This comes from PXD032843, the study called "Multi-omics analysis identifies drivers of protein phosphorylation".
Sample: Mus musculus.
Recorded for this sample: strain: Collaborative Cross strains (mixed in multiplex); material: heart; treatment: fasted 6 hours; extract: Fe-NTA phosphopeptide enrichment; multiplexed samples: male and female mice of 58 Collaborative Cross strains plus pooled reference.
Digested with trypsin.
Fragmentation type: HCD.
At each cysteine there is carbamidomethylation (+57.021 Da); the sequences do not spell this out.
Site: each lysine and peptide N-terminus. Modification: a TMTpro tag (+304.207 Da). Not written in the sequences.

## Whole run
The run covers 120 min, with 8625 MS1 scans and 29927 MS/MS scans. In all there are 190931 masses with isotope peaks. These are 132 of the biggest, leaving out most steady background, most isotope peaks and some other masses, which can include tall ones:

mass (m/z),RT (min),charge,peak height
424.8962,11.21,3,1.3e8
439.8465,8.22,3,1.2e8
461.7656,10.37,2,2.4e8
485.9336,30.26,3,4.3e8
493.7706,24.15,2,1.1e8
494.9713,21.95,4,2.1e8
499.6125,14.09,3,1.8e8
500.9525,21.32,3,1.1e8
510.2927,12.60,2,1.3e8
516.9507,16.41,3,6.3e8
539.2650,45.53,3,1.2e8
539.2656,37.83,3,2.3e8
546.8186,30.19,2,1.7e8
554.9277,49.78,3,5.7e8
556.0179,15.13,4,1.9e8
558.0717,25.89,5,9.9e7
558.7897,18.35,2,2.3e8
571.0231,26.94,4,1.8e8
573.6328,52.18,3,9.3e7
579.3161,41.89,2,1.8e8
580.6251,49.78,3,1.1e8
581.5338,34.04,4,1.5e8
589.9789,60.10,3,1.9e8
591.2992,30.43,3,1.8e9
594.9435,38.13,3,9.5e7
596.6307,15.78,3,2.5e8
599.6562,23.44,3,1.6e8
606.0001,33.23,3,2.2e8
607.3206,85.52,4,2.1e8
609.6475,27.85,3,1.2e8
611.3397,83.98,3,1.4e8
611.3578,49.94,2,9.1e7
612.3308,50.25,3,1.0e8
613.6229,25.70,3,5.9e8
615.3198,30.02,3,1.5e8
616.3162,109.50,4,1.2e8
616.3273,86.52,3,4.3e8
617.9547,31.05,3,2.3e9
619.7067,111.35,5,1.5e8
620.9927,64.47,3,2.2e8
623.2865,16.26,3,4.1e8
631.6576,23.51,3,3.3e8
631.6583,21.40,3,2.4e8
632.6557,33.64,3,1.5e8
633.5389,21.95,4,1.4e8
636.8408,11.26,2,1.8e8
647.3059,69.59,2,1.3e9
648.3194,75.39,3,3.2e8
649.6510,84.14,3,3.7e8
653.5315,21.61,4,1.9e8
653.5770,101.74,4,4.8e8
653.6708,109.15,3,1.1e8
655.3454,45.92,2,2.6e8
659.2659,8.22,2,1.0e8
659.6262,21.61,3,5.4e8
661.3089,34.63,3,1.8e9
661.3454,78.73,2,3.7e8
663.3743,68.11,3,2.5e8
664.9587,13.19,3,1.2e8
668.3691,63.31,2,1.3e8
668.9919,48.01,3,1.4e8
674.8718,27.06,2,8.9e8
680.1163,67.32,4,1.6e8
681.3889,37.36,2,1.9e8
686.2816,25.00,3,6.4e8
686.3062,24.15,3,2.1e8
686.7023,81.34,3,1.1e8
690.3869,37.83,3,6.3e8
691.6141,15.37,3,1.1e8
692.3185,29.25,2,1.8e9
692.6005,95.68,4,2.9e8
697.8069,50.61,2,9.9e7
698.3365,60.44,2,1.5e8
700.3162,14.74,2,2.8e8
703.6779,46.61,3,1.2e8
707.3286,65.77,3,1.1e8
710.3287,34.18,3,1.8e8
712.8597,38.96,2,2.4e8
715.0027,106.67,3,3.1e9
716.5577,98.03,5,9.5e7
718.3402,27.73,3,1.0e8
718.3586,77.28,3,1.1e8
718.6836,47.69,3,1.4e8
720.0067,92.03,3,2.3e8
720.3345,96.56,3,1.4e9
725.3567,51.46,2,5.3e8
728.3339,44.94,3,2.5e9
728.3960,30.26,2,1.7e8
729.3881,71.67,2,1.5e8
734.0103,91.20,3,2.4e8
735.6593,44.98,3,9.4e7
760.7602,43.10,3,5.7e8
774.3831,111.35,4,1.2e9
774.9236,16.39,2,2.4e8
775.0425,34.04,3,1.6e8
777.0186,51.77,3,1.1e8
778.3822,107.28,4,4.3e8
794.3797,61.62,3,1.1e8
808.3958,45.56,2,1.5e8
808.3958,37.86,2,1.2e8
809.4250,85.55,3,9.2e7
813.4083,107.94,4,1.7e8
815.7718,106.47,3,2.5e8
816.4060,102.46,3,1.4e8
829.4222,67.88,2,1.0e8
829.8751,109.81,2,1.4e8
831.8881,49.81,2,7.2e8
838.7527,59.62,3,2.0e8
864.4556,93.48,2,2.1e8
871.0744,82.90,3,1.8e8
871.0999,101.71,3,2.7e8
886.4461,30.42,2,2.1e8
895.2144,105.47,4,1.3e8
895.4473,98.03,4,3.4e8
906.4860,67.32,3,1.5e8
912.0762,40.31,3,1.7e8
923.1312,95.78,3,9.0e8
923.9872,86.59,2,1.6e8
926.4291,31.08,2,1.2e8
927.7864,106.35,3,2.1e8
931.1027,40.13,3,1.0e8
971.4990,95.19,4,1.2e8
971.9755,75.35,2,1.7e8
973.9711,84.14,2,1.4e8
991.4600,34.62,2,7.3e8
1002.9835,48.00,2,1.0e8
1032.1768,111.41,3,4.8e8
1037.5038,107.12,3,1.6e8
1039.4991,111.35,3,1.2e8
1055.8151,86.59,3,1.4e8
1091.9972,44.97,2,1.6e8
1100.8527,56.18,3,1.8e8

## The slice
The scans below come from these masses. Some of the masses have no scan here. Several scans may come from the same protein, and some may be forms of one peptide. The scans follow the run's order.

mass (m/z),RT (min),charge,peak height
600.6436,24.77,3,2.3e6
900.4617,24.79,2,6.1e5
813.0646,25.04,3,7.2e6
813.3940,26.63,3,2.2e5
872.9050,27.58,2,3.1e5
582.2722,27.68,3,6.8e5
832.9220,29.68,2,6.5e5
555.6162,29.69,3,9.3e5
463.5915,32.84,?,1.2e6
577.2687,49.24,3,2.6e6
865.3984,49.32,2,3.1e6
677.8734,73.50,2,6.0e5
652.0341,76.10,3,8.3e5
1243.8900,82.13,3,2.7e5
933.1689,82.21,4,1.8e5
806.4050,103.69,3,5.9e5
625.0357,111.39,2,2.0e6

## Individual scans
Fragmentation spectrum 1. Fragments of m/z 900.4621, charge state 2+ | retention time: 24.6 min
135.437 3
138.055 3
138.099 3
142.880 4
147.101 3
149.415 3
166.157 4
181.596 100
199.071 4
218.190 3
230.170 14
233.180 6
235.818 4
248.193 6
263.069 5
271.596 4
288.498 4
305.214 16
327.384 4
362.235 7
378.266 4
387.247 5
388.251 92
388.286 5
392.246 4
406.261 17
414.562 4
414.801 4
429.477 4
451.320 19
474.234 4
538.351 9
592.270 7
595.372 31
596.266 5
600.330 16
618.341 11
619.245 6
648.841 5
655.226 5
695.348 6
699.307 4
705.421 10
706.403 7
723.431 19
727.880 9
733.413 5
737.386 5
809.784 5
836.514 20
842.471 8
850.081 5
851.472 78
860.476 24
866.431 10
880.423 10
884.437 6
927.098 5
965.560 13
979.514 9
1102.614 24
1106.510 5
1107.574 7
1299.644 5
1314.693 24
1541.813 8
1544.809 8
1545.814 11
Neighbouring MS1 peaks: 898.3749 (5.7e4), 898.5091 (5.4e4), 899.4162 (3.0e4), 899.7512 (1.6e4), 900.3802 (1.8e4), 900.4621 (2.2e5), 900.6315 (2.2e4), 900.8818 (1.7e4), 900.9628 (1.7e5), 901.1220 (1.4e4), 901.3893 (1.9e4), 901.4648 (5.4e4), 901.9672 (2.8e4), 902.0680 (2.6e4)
Best hit: T[+79.9663]PDHEIQGSK (almost certain, 99%)
Explained peaks: 451.320 y1 +K, 538.351 y2 +S, 595.372 y3 +G, 723.431 y4 +Q, 836.514 y5 +I, 965.560 y6 +E, 1102.614 y7 +H, 1314.693 y9 +PD, 705.421 y4-H2O, 706.403 y4-NH3, 648.841 y9-H2O^2+, 600.330 b3-H3PO4, 737.386 b4-H3PO4, 866.431 b5-H3PO4, 979.514 b6-H3PO4, 1107.574 b7-H3PO4, 851.472 precursor-H3PO4^2+, 592.270 internal-PDHEI, 305.214 cleaved tag

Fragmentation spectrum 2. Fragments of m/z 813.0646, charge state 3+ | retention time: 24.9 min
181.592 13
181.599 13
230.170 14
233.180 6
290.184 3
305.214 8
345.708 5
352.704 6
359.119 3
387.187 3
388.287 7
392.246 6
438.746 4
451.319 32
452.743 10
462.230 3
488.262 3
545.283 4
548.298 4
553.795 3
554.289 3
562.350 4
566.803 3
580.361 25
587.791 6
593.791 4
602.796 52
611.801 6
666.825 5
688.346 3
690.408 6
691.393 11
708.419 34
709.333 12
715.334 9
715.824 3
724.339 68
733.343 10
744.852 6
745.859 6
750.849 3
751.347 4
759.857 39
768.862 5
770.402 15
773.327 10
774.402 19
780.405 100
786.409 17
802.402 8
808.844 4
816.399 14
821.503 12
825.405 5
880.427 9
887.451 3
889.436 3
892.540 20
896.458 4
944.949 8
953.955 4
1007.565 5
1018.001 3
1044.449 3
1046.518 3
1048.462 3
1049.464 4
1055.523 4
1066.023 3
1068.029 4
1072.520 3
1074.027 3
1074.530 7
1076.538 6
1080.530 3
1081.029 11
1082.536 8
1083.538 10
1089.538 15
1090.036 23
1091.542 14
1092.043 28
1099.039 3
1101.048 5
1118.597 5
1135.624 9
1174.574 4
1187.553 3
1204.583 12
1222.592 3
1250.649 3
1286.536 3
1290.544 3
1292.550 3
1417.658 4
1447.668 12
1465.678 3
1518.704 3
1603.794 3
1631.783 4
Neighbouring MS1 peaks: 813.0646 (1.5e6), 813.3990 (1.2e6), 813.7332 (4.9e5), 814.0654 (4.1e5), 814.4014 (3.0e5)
Best hit: SSS[+79.9663]RAEANDQDAIQEK (about even, 55%); or SS[+79.9663]SRAEANDQDAIQEK (about even, 40%)
Explained peaks under the best match: 451.319 y1 +K, 580.361 y2 +E, 708.419 y3 +Q, 821.503 y4 +I, 892.540 y5 +A, 1007.565 y6 +D, 1135.624 y7 +Q, 1250.649 y8 +D, 896.458 y13^2+, 392.246 b1 +S, 773.327 b11^2+, 808.844 b12^2+ +A, 562.350 y2-H2O, 690.408 y3-H2O, 691.393 y3-NH3, 345.708 y3-H2O^2+, 1118.597 y7-NH3, 887.451 y13-H2O^2+, 548.298 b3-H3PO4, 352.704 b4-H3PO4^2+, 452.743 b6-H3PO4^2+, 488.262 b7-H3PO4^2+, 545.283 b8-H3PO4^2+, 1204.583 b9-H3PO4, 602.796 b9-H3PO4^2+, 666.825 b10-H3PO4^2+, 1447.668 b11-H3PO4, 724.339 b11-H3PO4^2+, 1518.704 b12-H3PO4, 759.857 b12-H3PO4^2+, 1631.783 b13-H3PO4, 816.399 b13-H3PO4^2+, 880.427 b14-H3PO4^2+, 944.949 b15-H3PO4^2+, 780.405 precursor-H3PO4^3+, 359.119 internal-DQD, 305.214 cleaved tag

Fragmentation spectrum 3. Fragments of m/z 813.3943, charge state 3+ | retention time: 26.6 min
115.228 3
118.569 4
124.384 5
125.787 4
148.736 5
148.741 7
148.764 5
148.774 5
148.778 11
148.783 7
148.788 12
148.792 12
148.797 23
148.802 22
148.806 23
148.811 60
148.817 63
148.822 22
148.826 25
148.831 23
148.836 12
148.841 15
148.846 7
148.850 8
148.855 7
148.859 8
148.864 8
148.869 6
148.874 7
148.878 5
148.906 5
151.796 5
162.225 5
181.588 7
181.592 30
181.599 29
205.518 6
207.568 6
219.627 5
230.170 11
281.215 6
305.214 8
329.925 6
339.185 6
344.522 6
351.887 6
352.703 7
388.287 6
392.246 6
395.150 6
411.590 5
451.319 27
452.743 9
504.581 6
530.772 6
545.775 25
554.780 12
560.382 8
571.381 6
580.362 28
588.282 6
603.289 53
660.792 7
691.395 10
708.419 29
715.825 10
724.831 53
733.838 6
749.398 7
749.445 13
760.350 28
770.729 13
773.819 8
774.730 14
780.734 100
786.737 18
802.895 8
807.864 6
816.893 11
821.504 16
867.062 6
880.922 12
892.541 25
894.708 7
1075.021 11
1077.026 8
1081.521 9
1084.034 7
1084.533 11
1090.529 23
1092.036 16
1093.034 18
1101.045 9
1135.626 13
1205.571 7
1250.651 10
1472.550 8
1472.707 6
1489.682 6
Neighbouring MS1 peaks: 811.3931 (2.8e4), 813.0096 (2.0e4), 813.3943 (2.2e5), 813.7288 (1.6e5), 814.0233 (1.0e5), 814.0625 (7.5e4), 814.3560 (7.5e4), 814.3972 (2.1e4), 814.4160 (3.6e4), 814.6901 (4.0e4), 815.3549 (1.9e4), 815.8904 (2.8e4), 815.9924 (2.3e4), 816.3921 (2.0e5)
Best hit: SS[+79.9663]SRAEAN[+0.9840]DQDAIQEK (highly likely, 90%)
Explained peaks: 451.319 y1 +K, 580.362 y2 +E, 708.419 y3 +Q, 821.504 y4 +I, 892.541 y5 +A, 1135.626 y7 +QD, 1250.651 y8 +D, 392.246 b1 +S, 773.819 b11^2+, 691.395 y3-NH3, 352.703 b4-H3PO4^2+, 452.743 b6-H3PO4^2+, 545.775 b8-H3PO4^2+, 1205.571 b9-H3PO4, 603.289 b9-H3PO4^2+, 724.831 b11-H3PO4^2+, 760.350 b12-H3PO4^2+, 816.893 b13-H3PO4^2+, 880.922 b14-H3PO4^2+, 780.734 precursor-H3PO4^3+, 305.214 cleaved tag

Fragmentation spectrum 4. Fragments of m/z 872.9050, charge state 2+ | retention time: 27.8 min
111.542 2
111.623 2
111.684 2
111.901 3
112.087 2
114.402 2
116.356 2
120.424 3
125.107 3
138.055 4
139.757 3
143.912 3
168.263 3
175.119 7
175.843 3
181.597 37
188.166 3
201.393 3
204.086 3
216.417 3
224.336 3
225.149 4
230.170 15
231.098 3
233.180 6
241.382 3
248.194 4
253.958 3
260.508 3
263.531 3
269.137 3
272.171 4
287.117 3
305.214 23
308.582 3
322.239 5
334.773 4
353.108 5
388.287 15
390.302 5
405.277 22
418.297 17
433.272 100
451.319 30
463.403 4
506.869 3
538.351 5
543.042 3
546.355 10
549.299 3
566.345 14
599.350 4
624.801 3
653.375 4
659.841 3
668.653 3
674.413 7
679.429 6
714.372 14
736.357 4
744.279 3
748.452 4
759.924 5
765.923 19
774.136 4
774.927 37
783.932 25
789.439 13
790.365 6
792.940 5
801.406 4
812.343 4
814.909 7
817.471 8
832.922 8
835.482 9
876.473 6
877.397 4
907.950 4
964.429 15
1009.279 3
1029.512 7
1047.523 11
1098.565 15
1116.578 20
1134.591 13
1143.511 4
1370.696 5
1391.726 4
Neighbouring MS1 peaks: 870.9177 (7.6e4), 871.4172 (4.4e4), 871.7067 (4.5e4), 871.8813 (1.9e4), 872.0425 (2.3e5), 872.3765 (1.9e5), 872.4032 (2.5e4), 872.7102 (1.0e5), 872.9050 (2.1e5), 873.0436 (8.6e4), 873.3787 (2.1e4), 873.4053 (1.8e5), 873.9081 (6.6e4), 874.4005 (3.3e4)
Best hit: QPS[+79.9663]DSS[+79.9663]IDK (almost certain, 98%)
Explained peaks: 451.319 y1 +K, 566.345 y2 +D, 679.429 y3 +I, 433.272 b1 +Q, 812.343 b4 +PS[+79.9663]D, 748.452 y4-H3PO4, 835.482 y5-H3PO4, 599.350 b3-H3PO4, 714.372 b4-H3PO4, 801.406 b5-H3PO4, 405.277 a1, 305.214 cleaved tag

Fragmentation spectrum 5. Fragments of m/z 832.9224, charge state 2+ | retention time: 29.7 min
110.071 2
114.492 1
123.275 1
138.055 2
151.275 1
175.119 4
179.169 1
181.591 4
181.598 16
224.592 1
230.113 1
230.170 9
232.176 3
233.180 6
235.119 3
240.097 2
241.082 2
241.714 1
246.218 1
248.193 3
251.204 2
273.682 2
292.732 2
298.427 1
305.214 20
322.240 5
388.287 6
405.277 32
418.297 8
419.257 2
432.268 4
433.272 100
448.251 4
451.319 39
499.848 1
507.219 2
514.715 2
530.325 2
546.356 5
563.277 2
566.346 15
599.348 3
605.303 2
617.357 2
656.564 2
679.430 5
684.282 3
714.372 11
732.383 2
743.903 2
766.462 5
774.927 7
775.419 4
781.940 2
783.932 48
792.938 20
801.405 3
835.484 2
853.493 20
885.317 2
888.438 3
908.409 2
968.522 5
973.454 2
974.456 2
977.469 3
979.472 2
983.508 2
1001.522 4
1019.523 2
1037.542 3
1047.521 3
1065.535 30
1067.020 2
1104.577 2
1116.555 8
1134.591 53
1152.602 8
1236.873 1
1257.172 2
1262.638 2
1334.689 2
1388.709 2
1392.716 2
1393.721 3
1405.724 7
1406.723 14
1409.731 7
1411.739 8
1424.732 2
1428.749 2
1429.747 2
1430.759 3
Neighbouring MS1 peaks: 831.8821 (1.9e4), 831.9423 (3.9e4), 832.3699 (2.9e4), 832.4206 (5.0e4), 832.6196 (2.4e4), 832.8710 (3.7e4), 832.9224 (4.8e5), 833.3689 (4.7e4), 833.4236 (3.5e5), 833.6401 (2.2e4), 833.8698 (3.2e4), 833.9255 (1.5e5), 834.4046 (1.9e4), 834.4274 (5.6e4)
Compared with scan 4, this peptide measures about 79.97 Da lighter. Shared peaks include scan 4's b1, y1, y2 and y3.
Best hit: QPS[+79.9663]DSSIDK (highly likely, 85%); or QPSDS[+79.9663]SIDK (less likely, 10%)
Explained peaks under the best match: 451.319 y1 +K, 566.346 y2 +D, 679.430 y3 +I, 766.462 y4 +S, 853.493 y5 +S, 968.522 y6 +D, 433.272 b1 +Q, 530.325 b2 +P, 835.484 y5-H2O, 1037.542 y7-H3PO4, 1134.591 y8-H3PO4, 599.348 b3-H3PO4, 714.372 b4-H3PO4, 801.405 b5-H3PO4, 888.438 b6-H3PO4, 1001.522 b7-H3PO4, 1116.555 b8-H3PO4, 405.277 a1, 783.932 precursor-H3PO4^2+, 305.214 cleaved tag

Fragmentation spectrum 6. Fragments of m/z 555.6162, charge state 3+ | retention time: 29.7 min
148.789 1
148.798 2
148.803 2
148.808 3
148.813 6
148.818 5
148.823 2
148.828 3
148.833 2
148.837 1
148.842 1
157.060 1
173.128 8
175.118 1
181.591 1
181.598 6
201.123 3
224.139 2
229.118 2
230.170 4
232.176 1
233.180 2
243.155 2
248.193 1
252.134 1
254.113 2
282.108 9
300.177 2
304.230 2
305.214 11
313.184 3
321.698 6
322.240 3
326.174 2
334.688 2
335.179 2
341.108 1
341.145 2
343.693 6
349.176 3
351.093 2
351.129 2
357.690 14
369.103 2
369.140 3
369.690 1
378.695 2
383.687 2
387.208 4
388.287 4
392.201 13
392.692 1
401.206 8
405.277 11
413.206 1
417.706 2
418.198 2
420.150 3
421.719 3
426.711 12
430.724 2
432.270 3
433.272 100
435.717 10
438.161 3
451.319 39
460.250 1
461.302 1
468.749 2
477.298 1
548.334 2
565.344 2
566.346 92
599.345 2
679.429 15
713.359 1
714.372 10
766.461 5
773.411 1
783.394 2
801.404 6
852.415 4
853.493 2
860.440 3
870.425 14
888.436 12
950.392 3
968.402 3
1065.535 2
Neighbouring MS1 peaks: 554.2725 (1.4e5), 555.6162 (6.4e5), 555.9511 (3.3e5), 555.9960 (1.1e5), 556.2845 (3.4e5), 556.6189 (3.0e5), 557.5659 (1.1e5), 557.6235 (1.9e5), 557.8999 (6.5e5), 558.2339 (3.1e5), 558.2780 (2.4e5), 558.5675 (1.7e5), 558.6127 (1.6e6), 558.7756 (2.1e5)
The same neutral mass as scan 5, at another charge and at about the same time. Recurring here: that scan's b1, y1, y2, y3, y4 and y5.
Best hit: QPS[+79.9663]DSSIDK (almost certain, 99%)
Explained peaks: 451.319 y1 +K, 566.346 y2 +D, 679.429 y3 +I, 766.461 y4 +S, 853.493 y5 +S, 433.272 b1 +Q, 548.334 y2-H2O, 599.345 b3-H3PO4, 714.372 b4-H3PO4, 801.404 b5-H3PO4, 888.436 b6-H3PO4, 968.402 b6-H2O, 405.277 a1, 173.128 internal-SI-CO, 201.123 internal-SI, 229.118 internal-ID, 305.214 cleaved tag

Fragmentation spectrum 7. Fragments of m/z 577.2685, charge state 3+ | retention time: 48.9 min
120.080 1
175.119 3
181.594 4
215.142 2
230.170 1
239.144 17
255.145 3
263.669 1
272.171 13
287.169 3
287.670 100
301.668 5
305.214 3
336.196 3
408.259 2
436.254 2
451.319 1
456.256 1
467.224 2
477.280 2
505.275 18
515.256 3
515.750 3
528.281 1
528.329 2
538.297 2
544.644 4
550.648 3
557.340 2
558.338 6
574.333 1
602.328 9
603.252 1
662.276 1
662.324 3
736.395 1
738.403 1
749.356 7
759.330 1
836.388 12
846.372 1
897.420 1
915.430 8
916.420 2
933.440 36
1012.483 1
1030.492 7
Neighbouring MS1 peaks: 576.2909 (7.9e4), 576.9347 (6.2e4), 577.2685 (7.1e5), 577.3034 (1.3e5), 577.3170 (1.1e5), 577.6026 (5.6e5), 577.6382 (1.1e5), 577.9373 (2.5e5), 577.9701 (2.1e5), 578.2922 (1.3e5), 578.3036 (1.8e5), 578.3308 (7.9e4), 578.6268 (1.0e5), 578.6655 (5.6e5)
Best hit: MS[+79.9663]PPPSSFNEPR (almost certain, 99%)
Explained peaks: 175.119 y1 +R, 272.171 y2 +P, 515.256 y4 +NE, 662.324 y5 +F, 749.356 y6 +S, 836.388 y7 +S, 933.440 y8 +P, 467.224 y8^2+, 1030.492 y9 +P, 515.750 y9^2+, 436.254 b1 +M, 603.252 b2 +S[+79.9663], 255.145 y2-NH3, 915.430 y8-H2O, 916.420 y8-NH3, 1012.483 y9-H2O, 505.275 b2-H3PO4, 602.328 b3-H3PO4, 408.259 a1, 662.276 internal-PSSFNE, 120.080 imm. F, 305.214 cleaved tag

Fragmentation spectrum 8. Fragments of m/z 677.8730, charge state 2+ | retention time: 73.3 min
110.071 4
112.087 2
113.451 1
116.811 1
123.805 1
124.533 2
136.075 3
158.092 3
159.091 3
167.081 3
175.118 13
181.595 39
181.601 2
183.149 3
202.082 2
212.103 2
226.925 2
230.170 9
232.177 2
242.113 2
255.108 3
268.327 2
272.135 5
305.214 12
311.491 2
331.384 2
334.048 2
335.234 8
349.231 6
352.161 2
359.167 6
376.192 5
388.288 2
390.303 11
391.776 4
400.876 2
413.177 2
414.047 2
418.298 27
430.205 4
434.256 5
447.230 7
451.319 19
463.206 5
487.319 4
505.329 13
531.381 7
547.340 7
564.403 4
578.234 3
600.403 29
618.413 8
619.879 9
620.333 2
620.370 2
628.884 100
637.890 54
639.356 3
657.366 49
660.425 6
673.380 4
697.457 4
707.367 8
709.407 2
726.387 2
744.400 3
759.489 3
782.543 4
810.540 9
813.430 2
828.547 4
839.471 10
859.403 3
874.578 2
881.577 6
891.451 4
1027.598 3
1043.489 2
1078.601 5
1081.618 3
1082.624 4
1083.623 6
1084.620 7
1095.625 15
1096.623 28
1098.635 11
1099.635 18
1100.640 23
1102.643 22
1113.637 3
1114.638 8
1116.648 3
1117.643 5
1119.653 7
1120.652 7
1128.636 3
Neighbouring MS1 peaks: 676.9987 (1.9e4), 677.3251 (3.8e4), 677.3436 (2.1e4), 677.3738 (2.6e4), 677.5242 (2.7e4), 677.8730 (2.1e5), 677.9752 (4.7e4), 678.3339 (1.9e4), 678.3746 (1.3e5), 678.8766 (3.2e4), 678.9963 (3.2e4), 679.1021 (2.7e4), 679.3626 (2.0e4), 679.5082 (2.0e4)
Best hit: LLS[+79.9663]PIASNR (almost certain, 99%)
Explained peaks: 175.118 y1 +R, 376.192 y3 +SN, 447.230 y4 +A, 657.366 y6 +PI, 418.298 b1 +L, 531.381 b2 +L, 158.092 y1-NH3, 272.135 y2-NH3, 359.167 y3-NH3, 430.205 y4-NH3, 639.356 y6-H2O, 726.387 y7-H3PO4, 839.471 y8-H3PO4, 600.403 b3-H3PO4, 697.457 b4-H3PO4, 810.540 b5-H3PO4, 881.577 b6-H3PO4, 390.303 a1, 628.884 precursor-H3PO4^2+, 112.087 imm. R-NH3, 305.214 cleaved tag

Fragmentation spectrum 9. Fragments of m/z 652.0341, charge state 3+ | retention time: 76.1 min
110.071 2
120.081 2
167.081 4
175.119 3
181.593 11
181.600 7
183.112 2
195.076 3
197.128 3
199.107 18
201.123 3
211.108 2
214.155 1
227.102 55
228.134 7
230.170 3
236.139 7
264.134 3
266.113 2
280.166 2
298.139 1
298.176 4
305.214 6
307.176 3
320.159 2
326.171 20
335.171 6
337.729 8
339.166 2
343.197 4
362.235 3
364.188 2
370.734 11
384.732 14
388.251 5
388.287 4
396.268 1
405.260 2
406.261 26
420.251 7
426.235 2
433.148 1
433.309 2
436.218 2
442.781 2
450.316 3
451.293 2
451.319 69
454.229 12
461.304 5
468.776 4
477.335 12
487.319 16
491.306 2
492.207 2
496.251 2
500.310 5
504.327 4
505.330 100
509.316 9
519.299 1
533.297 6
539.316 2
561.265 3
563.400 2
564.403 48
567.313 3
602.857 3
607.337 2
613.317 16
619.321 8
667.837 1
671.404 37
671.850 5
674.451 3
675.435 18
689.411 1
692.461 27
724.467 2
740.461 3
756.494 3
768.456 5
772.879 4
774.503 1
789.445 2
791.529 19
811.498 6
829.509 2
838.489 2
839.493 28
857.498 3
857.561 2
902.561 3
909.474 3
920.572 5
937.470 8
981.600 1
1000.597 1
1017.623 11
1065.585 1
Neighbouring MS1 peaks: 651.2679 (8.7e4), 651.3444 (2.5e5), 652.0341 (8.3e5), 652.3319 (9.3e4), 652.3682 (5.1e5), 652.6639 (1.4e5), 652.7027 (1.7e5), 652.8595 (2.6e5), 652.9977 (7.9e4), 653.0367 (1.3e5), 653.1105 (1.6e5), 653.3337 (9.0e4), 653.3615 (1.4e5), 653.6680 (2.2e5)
Best hit: TVPS[+79.9663]PAPEVQLK (almost certain, 99%)
Explained peaks: 451.319 y1 +K, 564.403 y2 +L, 692.461 y3 +Q, 791.529 y4 +V, 396.268 y4^2+, 920.572 y5 +E, 1017.623 y6 +P, 509.316 y6^2+, 406.261 b1 +T, 505.330 b2 +V, 937.470 b6, 433.309 y1-H2O, 674.451 y3-H2O, 675.435 y3-NH3, 774.503 y4-NH3, 902.561 y5-H2O, 1000.597 y6-NH3, 500.310 y6-H2O^2+, 487.319 b2-H2O, 671.404 b4-H3PO4, 768.456 b5-H3PO4, 839.493 b6-H3PO4, 1065.585 b8-H3PO4, 477.335 a2, 909.474 a6, 197.128 internal-VP, 199.107 internal-PE-CO, 227.102 internal-PE, 228.134 internal-VQ, 298.139 internal-APE, 326.171 internal-PEV, 433.148 internal-PS[+79.9663]PA, 454.229 internal-PEVQ, 567.313 internal-PEVQL, 305.214 cleaved tag

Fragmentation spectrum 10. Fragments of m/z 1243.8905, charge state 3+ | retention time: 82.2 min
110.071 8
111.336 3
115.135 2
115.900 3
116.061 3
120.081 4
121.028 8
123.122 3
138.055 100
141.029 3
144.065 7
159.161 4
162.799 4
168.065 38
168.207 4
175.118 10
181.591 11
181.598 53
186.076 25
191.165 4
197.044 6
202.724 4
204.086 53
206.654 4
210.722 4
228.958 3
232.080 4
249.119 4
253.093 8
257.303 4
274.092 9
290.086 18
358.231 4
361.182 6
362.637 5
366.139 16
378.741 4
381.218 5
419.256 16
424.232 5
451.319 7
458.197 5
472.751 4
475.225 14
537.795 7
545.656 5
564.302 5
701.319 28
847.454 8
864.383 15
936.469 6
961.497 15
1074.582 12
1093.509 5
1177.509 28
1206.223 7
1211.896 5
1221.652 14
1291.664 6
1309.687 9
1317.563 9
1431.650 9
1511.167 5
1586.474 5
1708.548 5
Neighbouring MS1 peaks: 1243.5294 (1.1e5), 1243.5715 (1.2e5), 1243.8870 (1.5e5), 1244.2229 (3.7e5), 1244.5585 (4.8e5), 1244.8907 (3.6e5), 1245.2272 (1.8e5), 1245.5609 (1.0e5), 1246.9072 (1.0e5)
Best hit: NLNNSNLFSPVNHDSEDLAS[+79.9663]PSEYPENGER (highly likely, 85%)
Explained peaks: 175.118 y1 +R, 361.182 y3 +GE, 475.225 y4 +N, 701.319 y6 +PE, 864.383 y7 +Y, 1177.509 y10 +PSE, 419.256 b1 +N, 847.454 b5, 961.497 b6 +N, 1074.582 b7 +L, 1221.652 b8 +F, 458.197 y4-NH3, 1317.563 y12-H3PO4, 1291.664 b9-NH3, 110.071 imm. H, 120.081 imm. F

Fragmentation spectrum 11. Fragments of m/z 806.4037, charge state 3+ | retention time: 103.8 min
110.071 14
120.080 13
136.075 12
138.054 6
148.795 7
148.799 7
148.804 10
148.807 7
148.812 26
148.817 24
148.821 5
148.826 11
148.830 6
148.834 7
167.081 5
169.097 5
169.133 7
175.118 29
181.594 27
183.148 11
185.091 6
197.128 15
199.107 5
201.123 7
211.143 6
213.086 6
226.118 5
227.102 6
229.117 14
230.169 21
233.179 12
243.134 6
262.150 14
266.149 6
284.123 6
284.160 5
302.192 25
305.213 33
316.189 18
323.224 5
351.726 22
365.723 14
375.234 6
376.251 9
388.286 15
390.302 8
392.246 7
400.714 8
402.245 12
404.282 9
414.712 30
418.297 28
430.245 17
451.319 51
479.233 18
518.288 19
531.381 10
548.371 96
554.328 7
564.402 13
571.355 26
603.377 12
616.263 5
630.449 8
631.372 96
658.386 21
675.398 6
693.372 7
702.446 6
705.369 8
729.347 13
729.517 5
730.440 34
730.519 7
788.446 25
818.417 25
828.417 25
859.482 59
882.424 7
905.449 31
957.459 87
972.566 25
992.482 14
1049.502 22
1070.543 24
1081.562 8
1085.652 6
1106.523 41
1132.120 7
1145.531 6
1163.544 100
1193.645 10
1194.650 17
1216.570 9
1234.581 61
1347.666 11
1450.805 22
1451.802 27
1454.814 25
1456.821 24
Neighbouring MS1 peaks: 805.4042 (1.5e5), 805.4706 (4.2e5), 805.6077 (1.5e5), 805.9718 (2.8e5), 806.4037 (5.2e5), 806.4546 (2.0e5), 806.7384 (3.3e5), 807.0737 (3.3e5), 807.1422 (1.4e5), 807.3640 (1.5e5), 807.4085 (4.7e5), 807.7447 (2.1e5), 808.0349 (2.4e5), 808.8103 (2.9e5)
Best hit: SGS[+79.9663]IVELLAGGGSSCSPVLSR (highly likely, 95%)
Explained peaks: 175.118 y1 +R, 262.150 y2 +S, 375.234 y3 +L, 571.355 y5 +PV, 658.386 y6 +S, 818.417 y7 +C, 905.449 y8 +S, 992.482 y9 +S, 1049.502 y10 +G, 1106.523 y11 +G, 1163.544 y12 +G, 1234.581 y13 +A, 1347.666 y14 +L, 392.246 b1 +S, 616.263 b3 +GS[+79.9663], 729.347 b4 +I, 828.417 b5 +V, 957.459 b6 +E, 1070.543 b7 +L, 554.328 y5-NH3, 1145.531 y12-H2O, 1216.570 y13-H2O, 518.288 b3-H3PO4, 631.372 b4-H3PO4, 730.440 b5-H3PO4, 859.482 b6-H3PO4, 972.566 b7-H3PO4, 1085.652 b8-H3PO4, 167.081 internal-SP-H2O, 169.133 internal-PV-CO, 185.091 internal-SP, 197.128 internal-PV, 201.123 internal-LS, 229.117 internal-VE, 243.134 internal-EL, 266.149 internal-SPV-H2O, 284.160 internal-SPV, 305.213 cleaved tag

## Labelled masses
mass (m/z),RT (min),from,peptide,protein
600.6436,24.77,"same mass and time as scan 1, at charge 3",T[+79.9663]PDHEIQGSK,Myot
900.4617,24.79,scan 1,T[+79.9663]PDHEIQGSK,Myot
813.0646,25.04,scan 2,SSS[+79.9663]RAEANDQDAIQEK (site uncertain),Myot
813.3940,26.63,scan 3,SS[+79.9663]SRAEAN[+0.9840]DQDAIQEK,Myot
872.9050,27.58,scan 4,QPS[+79.9663]DSS[+79.9663]IDK,Htt
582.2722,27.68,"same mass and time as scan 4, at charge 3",QPS[+79.9663]DSS[+79.9663]IDK,Htt
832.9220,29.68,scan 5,QPS[+79.9663]DSSIDK (site uncertain),Htt
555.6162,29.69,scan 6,QPS[+79.9663]DSSIDK,Htt
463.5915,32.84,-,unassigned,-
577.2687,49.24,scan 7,MS[+79.9663]PPPSSFNEPR,Raver1
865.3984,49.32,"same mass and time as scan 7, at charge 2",MS[+79.9663]PPPSSFNEPR,Raver1
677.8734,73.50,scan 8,LLS[+79.9663]PIASNR,Raver1
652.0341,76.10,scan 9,TVPS[+79.9663]PAPEVQLK,Nup98
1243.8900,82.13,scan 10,NLNNSNLFSPVNHDSEDLAS[+79.9663]PSEYPENGER,Nup98
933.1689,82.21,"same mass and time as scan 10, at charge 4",NLNNSNLFSPVNHDSEDLAS[+79.9663]PSEYPENGER,Nup98
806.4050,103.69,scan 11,SGS[+79.9663]IVELLAGGGSSCSPVLSR,Htt
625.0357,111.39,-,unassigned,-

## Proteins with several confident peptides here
- Scans 1, 2 and 3: 2 peptides of Myotilin (Myot, Q9JIF9). These scans cover residues 144-153 and 229-244 of its 496 residues.
- Scans 4, 5, 6 and 11: 2 peptides of Huntingtin (Htt, P42859). These scans cover residues 396-416 and 618-626 of its 3119 residues.
- Scans 7 and 8: 2 peptides of Ribonucleoprotein PTB-binding 1 (Raver1, Q9CW46). These scans cover residues 574-582 and 625-636 of its 748 residues.
- Scans 9 and 10: 2 peptides of Nuclear pore complex protein Nup98-Nup96 (Nup98, Q6PFD9). These scans cover residues 604-633 and 1095-1106 of its 1816 residues.